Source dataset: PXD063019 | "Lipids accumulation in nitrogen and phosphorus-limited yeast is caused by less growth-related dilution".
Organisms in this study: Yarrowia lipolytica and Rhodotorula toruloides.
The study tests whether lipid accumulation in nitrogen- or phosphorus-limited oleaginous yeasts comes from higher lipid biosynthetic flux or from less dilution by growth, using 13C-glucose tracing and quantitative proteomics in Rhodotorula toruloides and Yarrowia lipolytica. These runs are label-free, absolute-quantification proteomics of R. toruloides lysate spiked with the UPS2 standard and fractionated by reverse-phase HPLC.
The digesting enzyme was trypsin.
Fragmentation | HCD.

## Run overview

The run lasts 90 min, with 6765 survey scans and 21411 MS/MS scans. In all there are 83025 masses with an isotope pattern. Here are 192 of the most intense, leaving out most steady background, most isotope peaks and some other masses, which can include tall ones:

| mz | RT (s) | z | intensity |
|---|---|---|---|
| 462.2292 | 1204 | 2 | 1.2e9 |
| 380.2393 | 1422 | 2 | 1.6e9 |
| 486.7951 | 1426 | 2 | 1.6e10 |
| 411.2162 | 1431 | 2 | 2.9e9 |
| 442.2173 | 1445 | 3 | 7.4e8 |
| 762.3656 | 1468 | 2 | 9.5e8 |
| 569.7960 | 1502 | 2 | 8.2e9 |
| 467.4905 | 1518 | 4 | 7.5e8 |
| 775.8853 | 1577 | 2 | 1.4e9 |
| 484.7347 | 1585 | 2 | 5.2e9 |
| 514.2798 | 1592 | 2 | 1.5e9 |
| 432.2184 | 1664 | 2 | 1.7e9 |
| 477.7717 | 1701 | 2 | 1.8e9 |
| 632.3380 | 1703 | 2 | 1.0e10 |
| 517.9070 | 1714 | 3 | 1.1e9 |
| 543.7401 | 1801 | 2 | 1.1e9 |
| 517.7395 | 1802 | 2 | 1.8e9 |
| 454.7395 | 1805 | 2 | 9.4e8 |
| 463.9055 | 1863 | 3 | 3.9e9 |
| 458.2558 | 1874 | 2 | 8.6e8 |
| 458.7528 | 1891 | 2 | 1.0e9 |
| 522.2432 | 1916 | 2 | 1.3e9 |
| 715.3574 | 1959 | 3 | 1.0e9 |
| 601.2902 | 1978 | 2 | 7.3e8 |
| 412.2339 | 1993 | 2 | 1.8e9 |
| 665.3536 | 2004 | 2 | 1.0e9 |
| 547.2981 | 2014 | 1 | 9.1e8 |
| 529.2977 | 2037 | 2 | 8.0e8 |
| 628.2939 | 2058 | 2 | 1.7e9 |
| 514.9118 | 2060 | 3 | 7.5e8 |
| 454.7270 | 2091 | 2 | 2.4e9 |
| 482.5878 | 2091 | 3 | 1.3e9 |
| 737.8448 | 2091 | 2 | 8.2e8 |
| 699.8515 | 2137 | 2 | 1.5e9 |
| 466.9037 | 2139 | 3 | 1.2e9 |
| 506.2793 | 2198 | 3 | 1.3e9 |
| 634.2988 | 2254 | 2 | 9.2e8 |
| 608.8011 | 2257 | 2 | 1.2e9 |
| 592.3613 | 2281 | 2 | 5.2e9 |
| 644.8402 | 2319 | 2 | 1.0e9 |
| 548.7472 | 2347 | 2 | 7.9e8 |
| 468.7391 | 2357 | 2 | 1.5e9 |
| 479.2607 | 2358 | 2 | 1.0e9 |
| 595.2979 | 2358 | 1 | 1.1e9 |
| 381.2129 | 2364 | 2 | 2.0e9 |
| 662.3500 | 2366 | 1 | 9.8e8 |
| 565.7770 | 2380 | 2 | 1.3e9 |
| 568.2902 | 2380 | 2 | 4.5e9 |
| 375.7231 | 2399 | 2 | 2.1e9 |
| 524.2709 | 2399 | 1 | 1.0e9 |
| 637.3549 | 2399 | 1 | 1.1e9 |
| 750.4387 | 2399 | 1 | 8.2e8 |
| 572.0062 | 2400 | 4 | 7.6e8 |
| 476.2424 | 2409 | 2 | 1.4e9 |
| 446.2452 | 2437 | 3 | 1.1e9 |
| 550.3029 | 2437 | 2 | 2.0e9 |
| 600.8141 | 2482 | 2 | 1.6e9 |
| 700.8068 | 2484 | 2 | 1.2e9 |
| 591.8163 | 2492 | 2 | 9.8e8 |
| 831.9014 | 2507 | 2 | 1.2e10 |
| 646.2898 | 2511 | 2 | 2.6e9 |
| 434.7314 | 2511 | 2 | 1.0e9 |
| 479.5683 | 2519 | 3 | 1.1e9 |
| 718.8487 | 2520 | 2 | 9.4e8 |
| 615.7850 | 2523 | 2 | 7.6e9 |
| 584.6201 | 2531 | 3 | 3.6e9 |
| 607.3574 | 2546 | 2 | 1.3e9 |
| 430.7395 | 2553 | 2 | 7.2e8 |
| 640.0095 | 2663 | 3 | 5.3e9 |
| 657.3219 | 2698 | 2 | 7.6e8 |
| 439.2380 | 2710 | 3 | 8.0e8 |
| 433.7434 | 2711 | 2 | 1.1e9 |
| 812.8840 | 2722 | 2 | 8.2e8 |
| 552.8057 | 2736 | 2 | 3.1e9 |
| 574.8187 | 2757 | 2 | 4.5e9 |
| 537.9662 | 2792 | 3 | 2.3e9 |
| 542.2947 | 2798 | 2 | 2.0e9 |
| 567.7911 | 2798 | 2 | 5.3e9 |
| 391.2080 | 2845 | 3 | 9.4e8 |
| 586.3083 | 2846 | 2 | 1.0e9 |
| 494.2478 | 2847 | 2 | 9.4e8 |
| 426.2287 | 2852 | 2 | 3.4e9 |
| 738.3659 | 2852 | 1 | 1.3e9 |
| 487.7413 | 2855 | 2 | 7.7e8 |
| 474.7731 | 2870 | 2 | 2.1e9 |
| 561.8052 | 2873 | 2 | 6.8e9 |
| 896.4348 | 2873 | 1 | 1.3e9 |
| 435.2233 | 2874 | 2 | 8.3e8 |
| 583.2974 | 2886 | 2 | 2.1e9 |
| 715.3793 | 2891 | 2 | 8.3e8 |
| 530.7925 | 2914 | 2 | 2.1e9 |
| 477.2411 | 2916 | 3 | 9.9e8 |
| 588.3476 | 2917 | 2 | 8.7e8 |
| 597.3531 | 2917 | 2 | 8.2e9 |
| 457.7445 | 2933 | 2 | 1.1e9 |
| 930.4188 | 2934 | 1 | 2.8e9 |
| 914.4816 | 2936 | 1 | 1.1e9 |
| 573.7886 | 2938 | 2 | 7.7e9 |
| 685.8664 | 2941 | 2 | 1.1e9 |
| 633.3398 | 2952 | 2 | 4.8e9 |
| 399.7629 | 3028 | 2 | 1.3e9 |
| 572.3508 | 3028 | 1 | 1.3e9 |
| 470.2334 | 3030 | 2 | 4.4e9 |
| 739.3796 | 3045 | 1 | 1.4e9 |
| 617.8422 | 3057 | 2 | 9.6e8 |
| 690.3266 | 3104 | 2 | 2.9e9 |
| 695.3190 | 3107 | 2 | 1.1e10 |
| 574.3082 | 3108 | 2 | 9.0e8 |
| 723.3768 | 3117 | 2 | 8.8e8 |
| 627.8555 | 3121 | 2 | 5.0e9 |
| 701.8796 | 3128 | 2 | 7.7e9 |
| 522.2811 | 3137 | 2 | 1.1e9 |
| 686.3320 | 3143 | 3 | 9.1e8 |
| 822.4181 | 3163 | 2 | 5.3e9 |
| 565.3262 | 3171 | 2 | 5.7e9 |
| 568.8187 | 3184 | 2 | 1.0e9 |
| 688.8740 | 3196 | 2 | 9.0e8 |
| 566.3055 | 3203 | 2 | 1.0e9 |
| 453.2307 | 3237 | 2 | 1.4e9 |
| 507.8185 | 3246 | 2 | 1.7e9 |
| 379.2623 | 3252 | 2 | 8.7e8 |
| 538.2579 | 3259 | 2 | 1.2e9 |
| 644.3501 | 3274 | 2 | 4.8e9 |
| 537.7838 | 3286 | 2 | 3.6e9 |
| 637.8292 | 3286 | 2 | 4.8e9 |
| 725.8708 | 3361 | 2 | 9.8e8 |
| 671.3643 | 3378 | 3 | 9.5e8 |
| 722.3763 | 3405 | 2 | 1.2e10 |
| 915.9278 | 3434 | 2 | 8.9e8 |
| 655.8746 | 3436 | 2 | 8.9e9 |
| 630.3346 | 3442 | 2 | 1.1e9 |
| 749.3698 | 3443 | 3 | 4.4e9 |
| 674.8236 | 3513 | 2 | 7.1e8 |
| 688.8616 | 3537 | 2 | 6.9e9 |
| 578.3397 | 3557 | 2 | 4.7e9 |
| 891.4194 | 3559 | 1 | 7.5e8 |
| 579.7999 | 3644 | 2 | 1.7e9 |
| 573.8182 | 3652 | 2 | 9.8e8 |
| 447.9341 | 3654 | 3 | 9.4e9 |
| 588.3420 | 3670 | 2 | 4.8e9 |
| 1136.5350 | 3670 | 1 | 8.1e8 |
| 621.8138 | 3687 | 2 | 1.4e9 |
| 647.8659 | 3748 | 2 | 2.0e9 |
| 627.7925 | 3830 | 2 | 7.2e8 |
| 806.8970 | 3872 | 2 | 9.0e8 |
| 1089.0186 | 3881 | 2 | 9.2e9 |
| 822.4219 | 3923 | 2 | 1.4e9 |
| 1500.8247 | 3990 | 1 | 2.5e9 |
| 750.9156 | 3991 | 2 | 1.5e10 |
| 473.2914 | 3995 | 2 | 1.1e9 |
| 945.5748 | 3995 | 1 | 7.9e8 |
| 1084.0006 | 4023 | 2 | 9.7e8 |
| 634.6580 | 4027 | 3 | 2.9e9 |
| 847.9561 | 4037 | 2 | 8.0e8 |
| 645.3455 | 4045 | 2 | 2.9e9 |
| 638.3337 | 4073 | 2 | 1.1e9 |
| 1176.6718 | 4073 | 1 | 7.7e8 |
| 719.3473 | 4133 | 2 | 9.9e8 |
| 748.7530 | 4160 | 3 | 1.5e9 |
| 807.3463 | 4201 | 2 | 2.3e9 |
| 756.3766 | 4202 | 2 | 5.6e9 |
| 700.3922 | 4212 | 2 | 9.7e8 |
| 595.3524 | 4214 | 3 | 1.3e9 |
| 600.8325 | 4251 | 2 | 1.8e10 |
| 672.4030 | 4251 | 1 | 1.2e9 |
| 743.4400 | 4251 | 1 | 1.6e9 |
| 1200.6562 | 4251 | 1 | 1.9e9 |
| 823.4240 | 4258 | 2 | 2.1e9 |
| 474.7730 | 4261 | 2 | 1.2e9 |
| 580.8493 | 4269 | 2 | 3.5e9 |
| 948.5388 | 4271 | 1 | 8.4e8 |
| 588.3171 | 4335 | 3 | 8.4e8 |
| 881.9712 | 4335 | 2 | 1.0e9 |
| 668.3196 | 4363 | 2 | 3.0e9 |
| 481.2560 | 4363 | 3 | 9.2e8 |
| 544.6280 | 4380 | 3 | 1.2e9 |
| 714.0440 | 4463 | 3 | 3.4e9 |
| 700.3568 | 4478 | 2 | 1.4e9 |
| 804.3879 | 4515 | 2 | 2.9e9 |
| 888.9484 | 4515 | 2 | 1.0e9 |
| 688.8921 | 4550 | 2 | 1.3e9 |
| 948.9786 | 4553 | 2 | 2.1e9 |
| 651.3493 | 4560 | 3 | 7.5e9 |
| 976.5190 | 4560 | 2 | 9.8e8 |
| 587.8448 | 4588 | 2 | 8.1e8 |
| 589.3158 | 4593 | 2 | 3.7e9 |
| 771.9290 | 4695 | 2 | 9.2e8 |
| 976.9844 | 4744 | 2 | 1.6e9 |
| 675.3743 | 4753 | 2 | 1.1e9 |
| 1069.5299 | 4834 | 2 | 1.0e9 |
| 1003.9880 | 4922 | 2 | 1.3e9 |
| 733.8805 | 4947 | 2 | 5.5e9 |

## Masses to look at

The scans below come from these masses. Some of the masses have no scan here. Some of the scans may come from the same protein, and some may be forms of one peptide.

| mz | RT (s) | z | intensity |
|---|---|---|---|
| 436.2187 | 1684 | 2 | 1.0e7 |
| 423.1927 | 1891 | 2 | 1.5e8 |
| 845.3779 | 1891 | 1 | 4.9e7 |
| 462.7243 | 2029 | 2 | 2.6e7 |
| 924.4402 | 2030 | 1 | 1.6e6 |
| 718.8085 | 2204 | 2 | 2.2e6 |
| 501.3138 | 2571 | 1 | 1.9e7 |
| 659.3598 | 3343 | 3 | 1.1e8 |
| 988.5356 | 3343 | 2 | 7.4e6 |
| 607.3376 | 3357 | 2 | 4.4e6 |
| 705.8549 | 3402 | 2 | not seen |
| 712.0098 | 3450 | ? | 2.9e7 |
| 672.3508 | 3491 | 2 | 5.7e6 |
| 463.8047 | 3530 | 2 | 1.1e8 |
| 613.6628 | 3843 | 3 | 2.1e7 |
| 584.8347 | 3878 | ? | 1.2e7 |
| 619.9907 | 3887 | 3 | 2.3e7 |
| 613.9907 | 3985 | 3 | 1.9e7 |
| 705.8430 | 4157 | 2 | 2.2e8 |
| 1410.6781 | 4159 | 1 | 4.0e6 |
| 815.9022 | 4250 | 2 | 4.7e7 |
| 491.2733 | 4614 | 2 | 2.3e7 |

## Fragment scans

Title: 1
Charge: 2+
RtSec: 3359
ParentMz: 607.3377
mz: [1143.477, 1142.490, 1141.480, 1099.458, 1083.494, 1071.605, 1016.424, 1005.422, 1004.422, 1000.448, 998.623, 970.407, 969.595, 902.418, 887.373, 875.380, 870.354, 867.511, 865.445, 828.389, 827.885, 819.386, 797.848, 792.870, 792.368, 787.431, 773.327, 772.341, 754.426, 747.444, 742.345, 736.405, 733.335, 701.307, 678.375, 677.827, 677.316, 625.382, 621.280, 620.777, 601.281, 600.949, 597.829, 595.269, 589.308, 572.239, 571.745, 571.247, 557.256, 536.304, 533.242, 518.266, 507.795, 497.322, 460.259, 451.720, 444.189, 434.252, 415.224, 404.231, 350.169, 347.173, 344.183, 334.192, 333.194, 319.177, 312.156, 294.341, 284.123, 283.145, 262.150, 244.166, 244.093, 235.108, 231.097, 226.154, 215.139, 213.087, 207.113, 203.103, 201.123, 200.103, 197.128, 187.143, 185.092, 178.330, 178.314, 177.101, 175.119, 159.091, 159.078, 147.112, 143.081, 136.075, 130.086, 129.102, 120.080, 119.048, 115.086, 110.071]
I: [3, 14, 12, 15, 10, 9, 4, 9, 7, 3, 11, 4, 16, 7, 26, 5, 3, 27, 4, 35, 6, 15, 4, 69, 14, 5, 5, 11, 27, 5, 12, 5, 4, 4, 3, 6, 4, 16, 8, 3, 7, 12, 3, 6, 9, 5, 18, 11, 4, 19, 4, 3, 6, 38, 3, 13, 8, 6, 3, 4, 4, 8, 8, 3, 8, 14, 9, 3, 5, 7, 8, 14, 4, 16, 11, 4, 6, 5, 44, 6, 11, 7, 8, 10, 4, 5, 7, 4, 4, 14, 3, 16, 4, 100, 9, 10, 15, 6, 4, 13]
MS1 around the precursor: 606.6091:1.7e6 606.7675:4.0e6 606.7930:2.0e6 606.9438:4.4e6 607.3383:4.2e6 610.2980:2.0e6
Marked peaks: y1 147.112, y4 497.322, y5 625.382, y6 754.426, y7 867.511, y7^2+ 434.252, y8^2+ 507.795, y9 1071.605, y9^2+ 536.304, b2 143.081, b3 200.103, b4 347.173, b5 460.259, b6 589.308, y1-H2O 129.102, y1-NH3 130.086, y6-H2O 736.405, a2 115.086, a4 319.177, int(FLEQ) 518.266, imm. F 120.080
Peptide call: AAGFLEQPPRK 99%
Protein: Alpha-aminoadipate reductase (FGENESH: predicted gene_10.165, A0A0K3CL97)

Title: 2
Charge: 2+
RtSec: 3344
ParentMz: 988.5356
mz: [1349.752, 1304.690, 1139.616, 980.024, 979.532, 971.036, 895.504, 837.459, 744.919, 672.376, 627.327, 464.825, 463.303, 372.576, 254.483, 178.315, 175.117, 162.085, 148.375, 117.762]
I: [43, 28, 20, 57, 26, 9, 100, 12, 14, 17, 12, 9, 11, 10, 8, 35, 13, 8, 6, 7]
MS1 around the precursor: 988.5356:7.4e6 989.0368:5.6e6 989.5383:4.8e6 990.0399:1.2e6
Marked peaks: y1 175.117, y7 672.376, y11 1139.616, y13 1349.752, y17^2+ 895.504, b6 627.327, b8 837.459, b12 1304.690, y14-NH3^2+ 744.919, precursor-H2O^2+ 979.532, precursor-NH3^2+ 980.024
Peptide call: GEQGVRPLPQLELQAGGAR 90%
Protein: Alpha-aminoadipate reductase (FGENESH: predicted gene_10.165, A0A0K3CL97)

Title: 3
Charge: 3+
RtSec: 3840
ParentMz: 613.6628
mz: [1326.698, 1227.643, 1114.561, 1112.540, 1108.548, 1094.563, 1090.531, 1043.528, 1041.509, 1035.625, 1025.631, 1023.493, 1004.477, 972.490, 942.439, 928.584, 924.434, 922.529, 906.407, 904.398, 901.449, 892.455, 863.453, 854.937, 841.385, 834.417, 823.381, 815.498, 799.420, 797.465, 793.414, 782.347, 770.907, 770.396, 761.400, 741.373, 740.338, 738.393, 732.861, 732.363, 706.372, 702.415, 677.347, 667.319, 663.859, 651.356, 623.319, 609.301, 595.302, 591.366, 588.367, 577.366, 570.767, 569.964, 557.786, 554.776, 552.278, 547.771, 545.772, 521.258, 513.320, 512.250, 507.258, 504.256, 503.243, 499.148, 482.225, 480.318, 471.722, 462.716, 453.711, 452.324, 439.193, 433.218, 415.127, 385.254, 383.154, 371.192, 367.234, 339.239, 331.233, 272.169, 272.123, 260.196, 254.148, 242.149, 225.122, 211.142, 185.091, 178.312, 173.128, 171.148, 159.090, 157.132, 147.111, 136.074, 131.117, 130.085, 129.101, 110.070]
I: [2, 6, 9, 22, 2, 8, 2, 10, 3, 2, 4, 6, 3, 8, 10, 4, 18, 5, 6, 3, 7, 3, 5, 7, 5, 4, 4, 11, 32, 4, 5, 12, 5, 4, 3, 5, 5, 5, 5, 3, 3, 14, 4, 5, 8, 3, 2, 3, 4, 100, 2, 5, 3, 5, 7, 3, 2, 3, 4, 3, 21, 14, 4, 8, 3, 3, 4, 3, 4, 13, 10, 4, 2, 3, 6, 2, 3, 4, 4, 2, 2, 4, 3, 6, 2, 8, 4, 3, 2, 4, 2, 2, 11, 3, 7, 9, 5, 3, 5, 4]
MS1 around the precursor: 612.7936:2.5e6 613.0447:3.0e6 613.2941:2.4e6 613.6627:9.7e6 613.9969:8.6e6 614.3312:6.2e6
Marked peaks: y2 272.169, y3 385.254, y5 651.356, y6 738.393, y7 901.449, y8 972.490, y9 1043.528, y10 1114.561, y10^2+ 557.786, y11 1227.643, y12 1326.698, y12^2+ 663.859, y14^2+ 770.907, y15^2+ 799.420, y16^2+ 863.453, b2 242.149, y16-NH3^2+ 854.937, b2-NH3 225.122, b6-NH3 595.302, int(GDV) 272.123, int(GDVV) 371.192, imm. H 110.070, imm. Y 136.074
Peptide call: LQGDVVLAAAYSHELPR 99%
Protein: Large ribosomal subunit protein uL18 C-terminal eukaryotes domain-containing protein (AAT19DRAFT_13610, A0A2T0AC36)
Apparently also in the isolation window: RFEAYDWQVLHVENGNDDLK (4+), giving y1 147.111, y2 260.196, b3 433.218, b4 504.256, b5 667.319, b6 782.347, y8 904.398

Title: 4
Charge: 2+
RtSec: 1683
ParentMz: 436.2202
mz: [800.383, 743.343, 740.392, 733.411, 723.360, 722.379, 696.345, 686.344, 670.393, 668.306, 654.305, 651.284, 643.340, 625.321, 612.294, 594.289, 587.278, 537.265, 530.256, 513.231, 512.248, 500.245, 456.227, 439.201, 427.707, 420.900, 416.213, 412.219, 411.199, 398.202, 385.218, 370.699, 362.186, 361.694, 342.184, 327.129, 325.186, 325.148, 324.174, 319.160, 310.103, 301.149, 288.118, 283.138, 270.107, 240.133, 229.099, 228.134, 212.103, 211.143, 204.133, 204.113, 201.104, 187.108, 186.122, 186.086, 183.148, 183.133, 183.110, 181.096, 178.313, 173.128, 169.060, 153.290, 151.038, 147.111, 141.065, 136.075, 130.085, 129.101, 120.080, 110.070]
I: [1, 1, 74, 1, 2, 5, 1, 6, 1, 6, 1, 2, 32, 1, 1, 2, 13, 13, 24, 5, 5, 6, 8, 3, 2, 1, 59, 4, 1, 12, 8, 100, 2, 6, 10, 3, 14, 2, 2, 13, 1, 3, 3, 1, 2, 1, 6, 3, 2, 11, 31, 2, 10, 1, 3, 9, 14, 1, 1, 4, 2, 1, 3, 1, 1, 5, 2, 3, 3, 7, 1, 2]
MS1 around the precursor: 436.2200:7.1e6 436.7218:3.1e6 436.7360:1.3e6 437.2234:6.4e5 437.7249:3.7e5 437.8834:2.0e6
Marked peaks: y1 147.111, y2 204.133, y3 319.160, y4 416.213, y5 530.256, y6 643.340, y7 740.392, y7^2+ 370.699, b2 229.099, b3 342.184, b4 456.227, b6 668.306, y1-H2O 129.101, y1-NH3 130.085, y2-H2O 186.122, y2-NH3 187.108, y3-H2O 301.149, y4-H2O 398.202, y5-NH3 513.231, y7-NH3 723.360, y7-NH3^2+ 362.186, b3-H2O 324.174, b4-NH3 439.201, b6-NH3 651.284, a2 201.104, precursor-NH3^2+ 427.707, int(PL-CO) 183.148, int(PL) 211.143, int(NP) 212.103, int(LN) 228.134, int(PN[+0.9840]G) 270.107, int(PLN) 325.186, int(NPN[+0.9840]) 327.129, int(PLNPN[+0.9840]) 537.265, int(PLNPN[+0.9840]G) 594.289
Peptide call: MPLNPN[+0.9840]GK 99%
Protein: Alpha-aminoadipate reductase (FGENESH: predicted gene_10.165, A0A0K3CL97)

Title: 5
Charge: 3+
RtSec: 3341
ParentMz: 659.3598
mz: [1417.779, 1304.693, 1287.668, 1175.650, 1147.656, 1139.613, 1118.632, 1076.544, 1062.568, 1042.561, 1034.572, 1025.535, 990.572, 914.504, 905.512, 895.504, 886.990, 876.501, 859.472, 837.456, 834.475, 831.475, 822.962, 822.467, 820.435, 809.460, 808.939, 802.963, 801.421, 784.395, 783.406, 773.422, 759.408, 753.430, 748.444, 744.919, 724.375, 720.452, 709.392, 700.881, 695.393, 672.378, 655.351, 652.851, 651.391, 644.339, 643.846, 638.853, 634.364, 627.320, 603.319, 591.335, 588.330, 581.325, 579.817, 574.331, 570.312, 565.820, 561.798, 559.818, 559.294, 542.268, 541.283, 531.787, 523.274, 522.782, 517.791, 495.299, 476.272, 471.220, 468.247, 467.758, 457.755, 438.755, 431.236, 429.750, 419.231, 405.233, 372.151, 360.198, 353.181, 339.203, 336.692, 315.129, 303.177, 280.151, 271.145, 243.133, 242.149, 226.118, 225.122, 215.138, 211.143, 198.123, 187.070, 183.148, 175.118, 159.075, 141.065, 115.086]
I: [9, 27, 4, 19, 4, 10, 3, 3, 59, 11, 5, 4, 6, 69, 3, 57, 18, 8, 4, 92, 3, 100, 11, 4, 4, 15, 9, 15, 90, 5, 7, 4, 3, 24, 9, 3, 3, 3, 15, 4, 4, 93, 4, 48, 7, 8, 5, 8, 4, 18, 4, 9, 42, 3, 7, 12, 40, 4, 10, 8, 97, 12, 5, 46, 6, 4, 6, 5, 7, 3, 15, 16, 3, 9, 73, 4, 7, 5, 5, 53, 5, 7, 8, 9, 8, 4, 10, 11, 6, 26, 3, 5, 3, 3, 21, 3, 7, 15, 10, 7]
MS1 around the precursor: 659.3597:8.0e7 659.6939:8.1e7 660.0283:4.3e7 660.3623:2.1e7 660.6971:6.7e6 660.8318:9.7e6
The same neutral mass as scan 2, at another charge and at about the same time. Shared peaks include scan 2's b6, b8, b12, y1, y7, y11 and y17^2+.
Marked peaks: y1 175.118, y3 303.177, y4 360.198, y5 431.236, y6 559.294, y6^2+ 280.151, y7 672.378, y7^2+ 336.692, y8 801.421, y9 914.504, y9^2+ 457.755, y10 1042.561, y11 1139.613, y11^2+ 570.312, y14^2+ 753.430, y15^2+ 802.963, y16^2+ 831.475, y17^2+ 895.504, b2 187.070, b3 315.129, b4 372.151, b5 471.220, b6 627.320, b7 724.375, b8 837.456, b8^2+ 419.231, b9^2+ 467.758, b10 1062.568, b10^2+ 531.787, b11 1175.650, b11^2+ 588.330, b12 1304.693, b12^2+ 652.851, b13 1417.779, b13^2+ 709.392, b14^2+ 773.422, b15^2+ 808.939, y6-NH3 542.268, y7-NH3 655.351, y8-H2O 783.406, y8-NH3 784.395, y10-NH3 1025.535, y11-NH3^2+ 561.798, y14-NH3^2+ 744.919, y16-H2O^2+ 822.467, y16-NH3^2+ 822.962, y17-NH3^2+ 886.990, b8-NH3 820.435, b10-H2O^2+ 522.782, b10-NH3^2+ 523.274, b11-NH3^2+ 579.817, b12-NH3 1287.668, b12-H2O^2+ 643.846, b12-NH3^2+ 644.339, b13-NH3^2+ 700.881, a2 159.075, a8 809.460, a10 1034.572, a11 1147.656, int(PL-CO) 183.148, int(PQ-CO) 198.123, int(PL) 211.143, int(LE-CO) 215.138, int(LE-H2O) 225.122, int(PQ) 226.118, int(QL) 242.149, int(LE) 243.133, int(LPQ) 339.203, int(PQLE) 468.247, int(PQLEL) 581.325
Peptide call: GEQGVRPLPQLELQAGGAR 99%
Protein: Alpha-aminoadipate reductase (FGENESH: predicted gene_10.165, A0A0K3CL97)

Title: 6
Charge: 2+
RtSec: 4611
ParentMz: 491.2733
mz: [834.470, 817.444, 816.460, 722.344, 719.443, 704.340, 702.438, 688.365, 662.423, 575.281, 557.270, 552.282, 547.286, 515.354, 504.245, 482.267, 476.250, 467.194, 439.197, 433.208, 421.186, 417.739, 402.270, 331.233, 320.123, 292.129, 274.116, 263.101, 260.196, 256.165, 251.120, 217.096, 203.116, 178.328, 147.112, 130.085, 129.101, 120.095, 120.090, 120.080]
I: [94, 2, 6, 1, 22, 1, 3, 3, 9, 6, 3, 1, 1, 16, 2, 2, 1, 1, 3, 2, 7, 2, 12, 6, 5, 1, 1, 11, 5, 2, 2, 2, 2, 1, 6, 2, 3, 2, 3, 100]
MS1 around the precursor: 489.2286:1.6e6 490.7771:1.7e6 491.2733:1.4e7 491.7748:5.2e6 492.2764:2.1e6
Marked peaks: y1 147.112, y2 260.196, y3 331.233, y4 402.270, y5 515.354, y6 662.423, y7 719.443, y8 834.470, y8^2+ 417.739, b2 263.101, b3 320.123, b4 467.194, b7 722.344, y1-H2O 129.101, y1-NH3 130.085, y8-NH3 817.444, b7-H2O 704.340, a3 292.129, a4 439.197, precursor-H2O^2+ 482.267, int(LAA) 256.165, int(N[+0.9840]GFL) 433.208, imm. F 120.080
Peptide call: FN[+0.9840]GFLAALK 99%
Protein: Alpha-aminoadipate reductase (FGENESH: predicted gene_10.165, A0A0K3CL97)

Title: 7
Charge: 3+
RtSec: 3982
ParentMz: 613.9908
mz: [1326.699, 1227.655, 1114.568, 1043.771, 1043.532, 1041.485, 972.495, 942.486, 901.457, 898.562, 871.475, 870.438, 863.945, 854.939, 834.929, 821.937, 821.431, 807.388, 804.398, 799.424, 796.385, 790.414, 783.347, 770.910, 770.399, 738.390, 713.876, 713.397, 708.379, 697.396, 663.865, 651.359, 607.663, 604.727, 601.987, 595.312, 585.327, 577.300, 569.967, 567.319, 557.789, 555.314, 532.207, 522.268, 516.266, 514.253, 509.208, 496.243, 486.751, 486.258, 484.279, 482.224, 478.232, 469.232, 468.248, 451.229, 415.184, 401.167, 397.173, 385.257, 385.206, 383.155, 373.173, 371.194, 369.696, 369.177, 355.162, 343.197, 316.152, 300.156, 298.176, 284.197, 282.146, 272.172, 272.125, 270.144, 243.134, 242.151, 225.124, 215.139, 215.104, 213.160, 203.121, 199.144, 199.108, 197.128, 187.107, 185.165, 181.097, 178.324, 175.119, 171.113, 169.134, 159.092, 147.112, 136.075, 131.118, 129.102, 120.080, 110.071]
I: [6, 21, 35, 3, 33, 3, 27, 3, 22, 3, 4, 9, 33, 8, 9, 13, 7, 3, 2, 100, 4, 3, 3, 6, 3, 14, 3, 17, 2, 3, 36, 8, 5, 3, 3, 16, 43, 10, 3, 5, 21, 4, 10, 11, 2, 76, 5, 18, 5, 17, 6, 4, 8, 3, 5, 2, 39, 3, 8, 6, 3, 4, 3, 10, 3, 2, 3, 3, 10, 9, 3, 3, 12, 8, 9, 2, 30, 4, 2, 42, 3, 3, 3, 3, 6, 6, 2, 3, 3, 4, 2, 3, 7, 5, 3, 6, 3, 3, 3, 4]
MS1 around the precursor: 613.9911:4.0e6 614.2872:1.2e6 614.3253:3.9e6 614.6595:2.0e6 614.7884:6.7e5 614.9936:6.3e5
Relative to scan 3, this peptide measures about 0.98 Da heavier. Recurring here: that scan's y8, y9, y10, y10^2+, y11, y12^2+, y14^2+ and y15^2+. Shifted by that mass, divided by the ion's charge: scan 3's b2 to 243.134, y16^2+ to 863.945.
Marked peaks: y1 175.119, y2 272.172, y3 385.257, y5 651.359, y6 738.390, y6^2+ 369.696, y7 901.457, y7^2+ 451.229, y8 972.495, y8^2+ 486.751, y9 1043.532, y9^2+ 522.268, y10 1114.568, y10^2+ 557.789, y11 1227.655, y12^2+ 663.865, y13^2+ 713.397, y14^2+ 770.910, y15^2+ 799.424, y16^2+ 863.945, b2 243.134, b3 300.156, b4 415.184, b5 514.253, y8-NH3^2+ 478.232, y15-H2O^2+ 790.414, y16-H2O^2+ 854.939, b2-H2O 225.124, b3-H2O 282.146, b4-H2O 397.173, b5-H2O 496.243, b6-H2O 595.312, a2 215.139, a5 486.258, int(VL-CO) 185.165, int(DV-CO) 187.107, int(VV) 199.144, int(VL) 213.160, int(DV) 215.104, int(GDV) 272.125, int(VLA) 284.197, int(GDVV) 371.194, int(Q[+0.9840]GDV) 401.167, imm. H 110.071, imm. Y 136.075
Peptide call: LQ[+0.9840]GDVVLAAAYSHELPR 99%
Protein: Large ribosomal subunit protein uL18 C-terminal eukaryotes domain-containing protein (AAT19DRAFT_13610, A0A2T0AC36)

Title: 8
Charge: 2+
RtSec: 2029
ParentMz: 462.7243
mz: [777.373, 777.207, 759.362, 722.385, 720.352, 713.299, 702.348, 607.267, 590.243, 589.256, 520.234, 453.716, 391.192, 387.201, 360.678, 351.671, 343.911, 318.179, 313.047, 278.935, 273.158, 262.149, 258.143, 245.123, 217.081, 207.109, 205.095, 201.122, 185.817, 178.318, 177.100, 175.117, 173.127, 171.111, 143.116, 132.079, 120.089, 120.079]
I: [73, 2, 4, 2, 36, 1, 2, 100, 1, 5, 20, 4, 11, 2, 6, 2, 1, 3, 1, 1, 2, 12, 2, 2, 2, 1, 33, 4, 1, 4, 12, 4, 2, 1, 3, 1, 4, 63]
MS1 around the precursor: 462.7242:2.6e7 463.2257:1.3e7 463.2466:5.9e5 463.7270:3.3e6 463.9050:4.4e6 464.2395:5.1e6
Marked peaks: y1 175.117, y2 262.149, y3 391.192, y4 520.234, y5 607.267, y6 720.352, y6^2+ 360.678, y7 777.373, b2 205.095, b3 318.179, y2-NH3 245.123, y5-H2O 589.256, y5-NH3 590.243, y6-H2O 702.348, y6-H2O^2+ 351.671, y7-H2O 759.362, b4-H2O 387.201, a2 177.100, precursor-H2O^2+ 453.716, int(GL-CO) 143.116, int(GL) 171.111, int(LS-CO) 173.127, int(LS) 201.122, int(SE) 217.081, int(GLS) 258.143, imm. F 120.079
Peptide call: FGLSEESR 99%
Protein: Alpha-aminoadipate reductase (FGENESH: predicted gene_10.165, A0A0K3CL97)

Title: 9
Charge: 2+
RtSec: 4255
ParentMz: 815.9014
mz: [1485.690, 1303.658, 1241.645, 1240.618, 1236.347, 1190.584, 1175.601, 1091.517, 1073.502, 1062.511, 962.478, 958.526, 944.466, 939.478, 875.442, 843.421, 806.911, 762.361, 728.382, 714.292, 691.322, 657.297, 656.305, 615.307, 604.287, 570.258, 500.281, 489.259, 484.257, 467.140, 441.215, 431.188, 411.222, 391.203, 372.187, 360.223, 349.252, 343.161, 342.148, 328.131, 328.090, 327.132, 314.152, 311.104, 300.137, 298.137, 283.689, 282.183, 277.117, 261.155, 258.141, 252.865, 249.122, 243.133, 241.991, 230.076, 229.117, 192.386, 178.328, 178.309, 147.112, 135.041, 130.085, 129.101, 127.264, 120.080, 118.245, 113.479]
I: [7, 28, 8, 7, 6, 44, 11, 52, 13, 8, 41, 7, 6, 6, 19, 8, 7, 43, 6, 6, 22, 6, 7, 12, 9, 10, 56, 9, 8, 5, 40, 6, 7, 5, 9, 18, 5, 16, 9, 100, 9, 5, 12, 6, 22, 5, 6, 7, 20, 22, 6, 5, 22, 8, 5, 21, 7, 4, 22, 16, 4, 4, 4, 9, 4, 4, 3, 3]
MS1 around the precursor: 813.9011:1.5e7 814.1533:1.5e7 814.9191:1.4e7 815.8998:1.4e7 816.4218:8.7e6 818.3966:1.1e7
Marked peaks: y1 147.112, y3 261.155, y4 360.223, y5 489.259, y6 604.287, y7 691.322, y8 762.361, y9 875.442, y10 962.478, y11 1091.517, y12 1190.584, y13 1303.658, b2 328.131, b3 441.215, y1-H2O 129.101, y1-NH3 130.085, y10-H2O 944.466, y11-H2O 1073.502, a2 300.137, int(VE) 229.117, int(C[+125.0477]I-CO) 314.152, int(C[+125.0477]I) 342.148, int(EVGG) 343.161, int(C[+125.0477]IVE) 570.258
Peptide call: VC[+125.0477]IVESIASDEVGGK 99%
Protein: Alpha-aminoadipate reductase (FGENESH: predicted gene_10.165, A0A0K3CL97)

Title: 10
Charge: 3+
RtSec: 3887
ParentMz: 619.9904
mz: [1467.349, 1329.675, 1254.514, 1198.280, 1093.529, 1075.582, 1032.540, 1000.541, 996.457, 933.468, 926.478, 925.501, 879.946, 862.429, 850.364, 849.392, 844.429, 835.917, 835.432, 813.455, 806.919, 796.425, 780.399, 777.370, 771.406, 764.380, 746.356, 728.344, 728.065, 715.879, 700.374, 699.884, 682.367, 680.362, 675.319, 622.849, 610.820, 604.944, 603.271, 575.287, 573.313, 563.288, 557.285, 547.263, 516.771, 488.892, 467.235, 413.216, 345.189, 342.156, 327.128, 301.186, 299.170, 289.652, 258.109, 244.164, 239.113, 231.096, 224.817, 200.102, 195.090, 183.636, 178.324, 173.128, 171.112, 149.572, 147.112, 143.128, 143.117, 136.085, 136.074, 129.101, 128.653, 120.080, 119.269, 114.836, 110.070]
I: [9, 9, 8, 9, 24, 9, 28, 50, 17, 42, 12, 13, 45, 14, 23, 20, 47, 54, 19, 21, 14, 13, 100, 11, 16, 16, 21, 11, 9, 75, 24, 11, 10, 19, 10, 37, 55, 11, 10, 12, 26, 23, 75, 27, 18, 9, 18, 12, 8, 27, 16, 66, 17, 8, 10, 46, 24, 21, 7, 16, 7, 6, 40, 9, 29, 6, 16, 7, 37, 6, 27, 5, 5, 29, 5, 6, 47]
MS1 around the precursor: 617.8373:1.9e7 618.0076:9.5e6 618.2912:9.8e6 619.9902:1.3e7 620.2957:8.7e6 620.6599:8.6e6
Marked peaks: y2 342.156, y6 682.367, y8 933.468, y8^2+ 467.235, y9 1032.540, y9^2+ 516.771, y10^2+ 573.313, y11^2+ 622.849, y12^2+ 680.362, y13^2+ 715.879, y14^2+ 780.399, y15^2+ 844.429, y15^3+ 563.288, y16^2+ 879.946, b2 171.112, b3 299.170, b9 925.501, y14-H2O^2+ 771.406, y15-H2O^2+ 835.432, y15-NH3^2+ 835.917, b14-H2O^2+ 700.374, a2 143.117, int(AQ) 200.102, int(QE) 258.109, imm. H 110.070
Peptide call: VAQEADVIVHNGAIVHW 99%
Protein: Alpha-aminoadipate reductase (FGENESH: predicted gene_10.165, A0A0K3CL97)

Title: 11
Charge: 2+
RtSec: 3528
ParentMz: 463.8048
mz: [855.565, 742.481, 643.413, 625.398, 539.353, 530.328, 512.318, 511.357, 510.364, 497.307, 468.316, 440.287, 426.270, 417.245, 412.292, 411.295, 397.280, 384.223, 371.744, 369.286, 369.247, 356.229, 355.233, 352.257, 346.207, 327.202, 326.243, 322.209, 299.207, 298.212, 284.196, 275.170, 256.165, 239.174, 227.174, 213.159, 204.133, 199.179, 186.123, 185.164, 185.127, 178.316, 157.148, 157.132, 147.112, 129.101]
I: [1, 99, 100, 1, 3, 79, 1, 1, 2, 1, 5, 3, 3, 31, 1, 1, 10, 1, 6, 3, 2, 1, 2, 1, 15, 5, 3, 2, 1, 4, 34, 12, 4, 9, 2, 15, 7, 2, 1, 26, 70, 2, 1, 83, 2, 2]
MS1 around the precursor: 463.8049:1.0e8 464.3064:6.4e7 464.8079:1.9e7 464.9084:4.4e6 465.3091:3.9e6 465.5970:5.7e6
Marked peaks: y1 147.112, y2 204.133, y3 275.170, y4 346.207, y5 417.245, y6 530.328, y7 643.413, y7^2+ 322.209, y8 742.481, y8^2+ 371.744, y9 855.565, b2 185.127, b3 284.196, b4 397.280, b5 510.364, y1-H2O 129.101, y2-H2O 186.123, a2 157.132, a4 369.286, int(LV-CO) 185.164, int(IL-CO) 199.179, int(LV) 213.159, int(IL) 227.174, int(LAA) 256.165, int(ILA) 298.212, int(LVI) 326.243, int(LAAA) 327.202, int(ILAA) 369.247
Peptide call: ALVILAAAGK 99%
Protein: Alpha-aminoadipate reductase (FGENESH: predicted gene_10.165, A0A0K3CL97)

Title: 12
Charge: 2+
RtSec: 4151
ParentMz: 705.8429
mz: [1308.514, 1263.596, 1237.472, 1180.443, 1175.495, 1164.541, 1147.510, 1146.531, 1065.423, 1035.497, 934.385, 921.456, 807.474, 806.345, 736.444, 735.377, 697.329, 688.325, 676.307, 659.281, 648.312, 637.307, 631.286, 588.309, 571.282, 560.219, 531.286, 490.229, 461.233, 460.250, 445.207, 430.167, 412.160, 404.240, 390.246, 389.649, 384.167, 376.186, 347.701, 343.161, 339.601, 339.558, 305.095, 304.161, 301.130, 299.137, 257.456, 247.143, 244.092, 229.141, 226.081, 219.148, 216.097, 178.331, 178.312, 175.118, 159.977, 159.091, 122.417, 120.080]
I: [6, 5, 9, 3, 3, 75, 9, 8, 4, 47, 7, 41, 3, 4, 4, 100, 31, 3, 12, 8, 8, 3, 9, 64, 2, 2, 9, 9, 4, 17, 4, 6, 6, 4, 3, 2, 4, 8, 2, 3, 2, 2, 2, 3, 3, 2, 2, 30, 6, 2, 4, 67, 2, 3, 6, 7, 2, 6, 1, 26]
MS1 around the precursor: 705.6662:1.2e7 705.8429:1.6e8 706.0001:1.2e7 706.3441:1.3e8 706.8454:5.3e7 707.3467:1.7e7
Marked peaks: y1 175.118, y2 304.161, y4 460.250, y5 531.286, y6 588.309, y7 735.377, y8 921.456, y8^2+ 461.233, y9 1035.497, y10 1164.541, b2 247.143, b3 376.186, b4 490.229, b5 676.307, y6-NH3 571.282, y10-H2O 1146.531, y10-NH3 1147.510, b5-NH3 659.281, b6-NH3 806.345, a2 219.148, a5 648.312, precursor-NH3^2+ 697.329, int(EN-CO) 216.097, int(EN-H2O) 226.081, int(EN) 244.092, int(NW) 301.130, int(VEN) 343.161, imm. F 120.080, imm. W 159.091
Peptide call: FVENWFGAGVER 99%
Protein: Alpha-aminoadipate reductase (FGENESH: predicted gene_10.165, A0A0K3CL97)
Apparently also in the isolation window: LNRLPAAAAGDMC[+125.0477]MC[+125.0477]TVK (3+), giving b7 736.444, y6 934.385, y7 1065.423, y8 1180.443, y9 1237.472, y10 1308.514

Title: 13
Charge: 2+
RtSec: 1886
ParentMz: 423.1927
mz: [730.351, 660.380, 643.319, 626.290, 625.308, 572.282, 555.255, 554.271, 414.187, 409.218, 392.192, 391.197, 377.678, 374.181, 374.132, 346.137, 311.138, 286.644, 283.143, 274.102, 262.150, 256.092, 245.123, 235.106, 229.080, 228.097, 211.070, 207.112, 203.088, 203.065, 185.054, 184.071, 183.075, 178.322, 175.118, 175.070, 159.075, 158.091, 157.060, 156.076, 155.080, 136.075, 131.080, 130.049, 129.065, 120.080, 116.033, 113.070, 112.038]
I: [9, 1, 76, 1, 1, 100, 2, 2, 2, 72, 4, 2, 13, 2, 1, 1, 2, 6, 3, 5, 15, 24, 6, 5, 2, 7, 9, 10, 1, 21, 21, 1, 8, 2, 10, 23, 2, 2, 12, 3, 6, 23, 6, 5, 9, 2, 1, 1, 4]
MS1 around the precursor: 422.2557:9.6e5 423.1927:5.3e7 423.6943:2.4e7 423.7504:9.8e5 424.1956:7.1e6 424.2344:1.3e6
Marked peaks: y1 175.118, y2 262.150, y3 409.218, y4 572.282, y4^2+ 286.644, y5 643.319, y6 730.351, b2 203.065, b3 274.102, y1-NH3 158.091, y2-NH3 245.123, y3-NH3 392.192, y4-H2O 554.271, y4-NH3 555.255, y5-H2O 625.308, y5-NH3 626.290, b2-H2O 185.054, b3-H2O 256.092, a2 175.070, precursor-H2O^2+ 414.187, int(SA-CO) 131.080, int(SA) 159.075, int(AY-CO) 207.112, int(AY) 235.106, int(YF-CO) 283.143, int(YF) 311.138, imm. F 120.080, imm. Y 136.075
Peptide call: N[+0.9840]SAYFSR 99%
Protein: Large ribosomal subunit protein uL18 C-terminal eukaryotes domain-containing protein (AAT19DRAFT_13610, A0A2T0AC36)

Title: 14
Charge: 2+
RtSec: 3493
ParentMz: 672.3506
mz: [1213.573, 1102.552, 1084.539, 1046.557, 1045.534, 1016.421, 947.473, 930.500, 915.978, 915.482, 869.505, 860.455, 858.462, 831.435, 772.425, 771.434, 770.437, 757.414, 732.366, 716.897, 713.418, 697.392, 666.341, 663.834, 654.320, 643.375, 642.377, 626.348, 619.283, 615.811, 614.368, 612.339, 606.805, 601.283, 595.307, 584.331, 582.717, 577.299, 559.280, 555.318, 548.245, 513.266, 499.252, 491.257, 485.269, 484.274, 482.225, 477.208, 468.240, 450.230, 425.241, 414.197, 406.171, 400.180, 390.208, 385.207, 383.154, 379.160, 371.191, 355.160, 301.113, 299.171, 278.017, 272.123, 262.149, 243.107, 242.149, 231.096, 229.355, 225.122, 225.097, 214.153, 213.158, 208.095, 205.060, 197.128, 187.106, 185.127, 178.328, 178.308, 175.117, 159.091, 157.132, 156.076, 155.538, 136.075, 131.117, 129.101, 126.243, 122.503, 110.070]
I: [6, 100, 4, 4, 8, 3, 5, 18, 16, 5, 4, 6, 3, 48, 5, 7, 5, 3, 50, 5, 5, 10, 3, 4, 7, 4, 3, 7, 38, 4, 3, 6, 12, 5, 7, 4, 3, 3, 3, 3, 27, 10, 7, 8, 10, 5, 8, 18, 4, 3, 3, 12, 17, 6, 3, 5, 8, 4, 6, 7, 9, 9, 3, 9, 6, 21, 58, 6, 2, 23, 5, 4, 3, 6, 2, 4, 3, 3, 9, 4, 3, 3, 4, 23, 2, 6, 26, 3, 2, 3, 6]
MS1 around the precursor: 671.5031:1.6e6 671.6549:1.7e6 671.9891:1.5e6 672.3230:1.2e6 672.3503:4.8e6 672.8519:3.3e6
Compared with scan 3, this peptide measures about 495.28 Da lighter. Recurring here: scan 3's b2. Shifted by that mass: scan 3's y5 to 156.076 (y1 here), y6 to 243.107 (y2 here), y7 to 406.171 (y3 here), y8 to 477.208 (y4 here), y9 to 548.245 (y5 here).
Marked peaks: y1 156.076, y2 243.107, y3 406.171, y4 477.208, y5 548.245, y6 619.283, y7 732.366, y8 831.435, y9 930.500, y10 1045.534, y11 1102.552, y12^2+ 615.811, b2 242.149, b3 299.171, b4 414.197, b5 513.266, b6 612.339, y2-H2O 225.097, y11-H2O 1084.539, y12-NH3 1213.573, y12-H2O^2+ 606.805, b2-NH3 225.122, b6-NH3 595.307, a2 214.153, a5 485.269, precursor-NH3^2+ 663.834, int(LA-CO) 157.132, int(LA) 185.127, int(VL) 213.158, int(GDV) 272.123, int(QGD) 301.113, int(GDVV) 371.191, int(QGDV) 400.180, imm. H 110.070, imm. Y 136.075
Peptide call: LQGDVVLAAAYSH 99%
Protein: Large ribosomal subunit protein uL18 C-terminal eukaryotes domain-containing protein (AAT19DRAFT_13610, A0A2T0AC36)

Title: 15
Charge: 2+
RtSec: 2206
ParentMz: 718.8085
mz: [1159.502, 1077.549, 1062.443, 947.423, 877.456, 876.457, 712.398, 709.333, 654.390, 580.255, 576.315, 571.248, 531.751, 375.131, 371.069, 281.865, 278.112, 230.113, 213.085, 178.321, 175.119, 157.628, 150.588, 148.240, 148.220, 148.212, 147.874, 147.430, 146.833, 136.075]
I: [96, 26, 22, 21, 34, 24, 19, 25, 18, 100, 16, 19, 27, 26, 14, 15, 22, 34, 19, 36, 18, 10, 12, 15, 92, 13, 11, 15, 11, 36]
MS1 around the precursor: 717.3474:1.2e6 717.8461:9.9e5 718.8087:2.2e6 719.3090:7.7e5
Marked peaks: y1 175.119, y8 947.423, y9 1062.443, y10 1159.502, y10^2+ 580.255, b2 278.112, y10-H2O^2+ 571.248, imm. Y 136.075
Peptide call: YNPDGTVEC[+125.0477]TGR 90%
Protein: Alpha-aminoadipate reductase (FGENESH: predicted gene_10.165, A0A0K3CL97)

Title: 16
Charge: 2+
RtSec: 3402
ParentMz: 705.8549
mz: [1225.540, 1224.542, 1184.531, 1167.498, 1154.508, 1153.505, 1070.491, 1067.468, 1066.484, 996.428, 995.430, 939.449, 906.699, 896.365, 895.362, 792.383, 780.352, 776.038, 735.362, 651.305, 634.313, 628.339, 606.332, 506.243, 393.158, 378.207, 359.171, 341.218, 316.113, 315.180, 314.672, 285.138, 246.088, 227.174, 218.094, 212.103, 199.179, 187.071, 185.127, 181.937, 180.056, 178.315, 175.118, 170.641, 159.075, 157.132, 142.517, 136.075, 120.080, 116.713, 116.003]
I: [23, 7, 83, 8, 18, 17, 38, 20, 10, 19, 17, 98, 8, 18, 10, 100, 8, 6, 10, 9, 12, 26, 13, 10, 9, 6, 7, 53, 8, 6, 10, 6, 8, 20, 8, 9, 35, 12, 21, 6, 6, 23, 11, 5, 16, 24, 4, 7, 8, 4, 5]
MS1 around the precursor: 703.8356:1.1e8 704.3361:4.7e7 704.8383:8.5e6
Marked peaks: y1 175.118, y5 634.313, y6 735.362, y7 792.383, y8 939.449, y9 1070.491, y10 1184.531, b2 227.174, b3 341.218, y10-NH3 1167.498, a2 199.179, int(GT) 159.075, int(NM-CO) 218.094, int(NM) 246.088, int(INM) 359.171, int(NMF) 393.158, int(INMF) 506.243, imm. F 120.080
Peptide call: IINMFGTTETQR 99%
Protein: Alpha-aminoadipate reductase (FGENESH: predicted gene_10.165, A0A0K3CL97)

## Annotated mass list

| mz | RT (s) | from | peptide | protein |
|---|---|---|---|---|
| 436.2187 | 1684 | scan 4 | MPLNPN[+0.9840]GK | Alpha-aminoadipate reductase (A0A0K3CL97) |
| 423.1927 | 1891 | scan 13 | N[+0.9840]SAYFSR | Large ribosomal subunit protein uL18 C-terminal eukaryotes domain-containing protein (A0A2T0AC36) |
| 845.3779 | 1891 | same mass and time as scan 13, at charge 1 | N[+0.9840]SAYFSR | Large ribosomal subunit protein uL18 C-terminal eukaryotes domain-containing protein (A0A2T0AC36) |
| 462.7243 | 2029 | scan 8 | FGLSEESR | Alpha-aminoadipate reductase (A0A0K3CL97) |
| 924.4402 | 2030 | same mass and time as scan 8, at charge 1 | FGLSEESR | Alpha-aminoadipate reductase (A0A0K3CL97) |
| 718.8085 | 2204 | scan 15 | YNPDGTVEC[+125.0477]TGR | Alpha-aminoadipate reductase (A0A0K3CL97) |
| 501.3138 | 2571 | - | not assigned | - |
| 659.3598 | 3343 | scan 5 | GEQGVRPLPQLELQAGGAR | Alpha-aminoadipate reductase (A0A0K3CL97) |
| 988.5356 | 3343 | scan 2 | GEQGVRPLPQLELQAGGAR | Alpha-aminoadipate reductase (A0A0K3CL97) |
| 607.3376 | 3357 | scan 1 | AAGFLEQPPRK | Alpha-aminoadipate reductase (A0A0K3CL97) |
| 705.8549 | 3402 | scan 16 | IINMFGTTETQR | Alpha-aminoadipate reductase (A0A0K3CL97) |
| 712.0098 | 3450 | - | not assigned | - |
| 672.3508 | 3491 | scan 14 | LQGDVVLAAAYSH | Large ribosomal subunit protein uL18 C-terminal eukaryotes domain-containing protein (A0A2T0AC36) |
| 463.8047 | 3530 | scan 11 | ALVILAAAGK | Alpha-aminoadipate reductase (A0A0K3CL97) |
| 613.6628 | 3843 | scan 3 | LQGDVVLAAAYSHELPR | Large ribosomal subunit protein uL18 C-terminal eukaryotes domain-containing protein (A0A2T0AC36) |
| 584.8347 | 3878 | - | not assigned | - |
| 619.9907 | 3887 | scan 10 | VAQEADVIVHNGAIVHW | Alpha-aminoadipate reductase (A0A0K3CL97) |
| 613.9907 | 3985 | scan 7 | LQ[+0.9840]GDVVLAAAYSHELPR | Large ribosomal subunit protein uL18 C-terminal eukaryotes domain-containing protein (A0A2T0AC36) |
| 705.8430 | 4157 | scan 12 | FVENWFGAGVER | Alpha-aminoadipate reductase (A0A0K3CL97) |
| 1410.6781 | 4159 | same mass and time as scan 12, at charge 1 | FVENWFGAGVER | Alpha-aminoadipate reductase (A0A0K3CL97) |
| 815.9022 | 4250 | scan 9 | VC[+125.0477]IVESIASDEVGGK | Alpha-aminoadipate reductase (A0A0K3CL97) |
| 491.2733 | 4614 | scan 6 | FN[+0.9840]GFLAALK | Alpha-aminoadipate reductase (A0A0K3CL97) |

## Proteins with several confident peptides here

- Scans 1, 2, 4, 5, 6, 8, 9, 10, 11, 12, 15 and 16: 11 peptides of Alpha-aminoadipate reductase (FGENESH: predicted gene_10.165, A0A0K3CL97). These scans cover residues 355-369, 449-458, 557-564, 664-675, 752-763, 794-805, 926-933, 1180-1196, 1373-1381 and 1465-1494 of its 1504 residues.
- Scans 3, 7, 13 and 14: 3 peptides of Large ribosomal subunit protein uL18 C-terminal eukaryotes domain-containing protein (AAT19DRAFT_13610, A0A2T0AC36). These scans cover residues 29-35 and 89-105 of its 317 residues.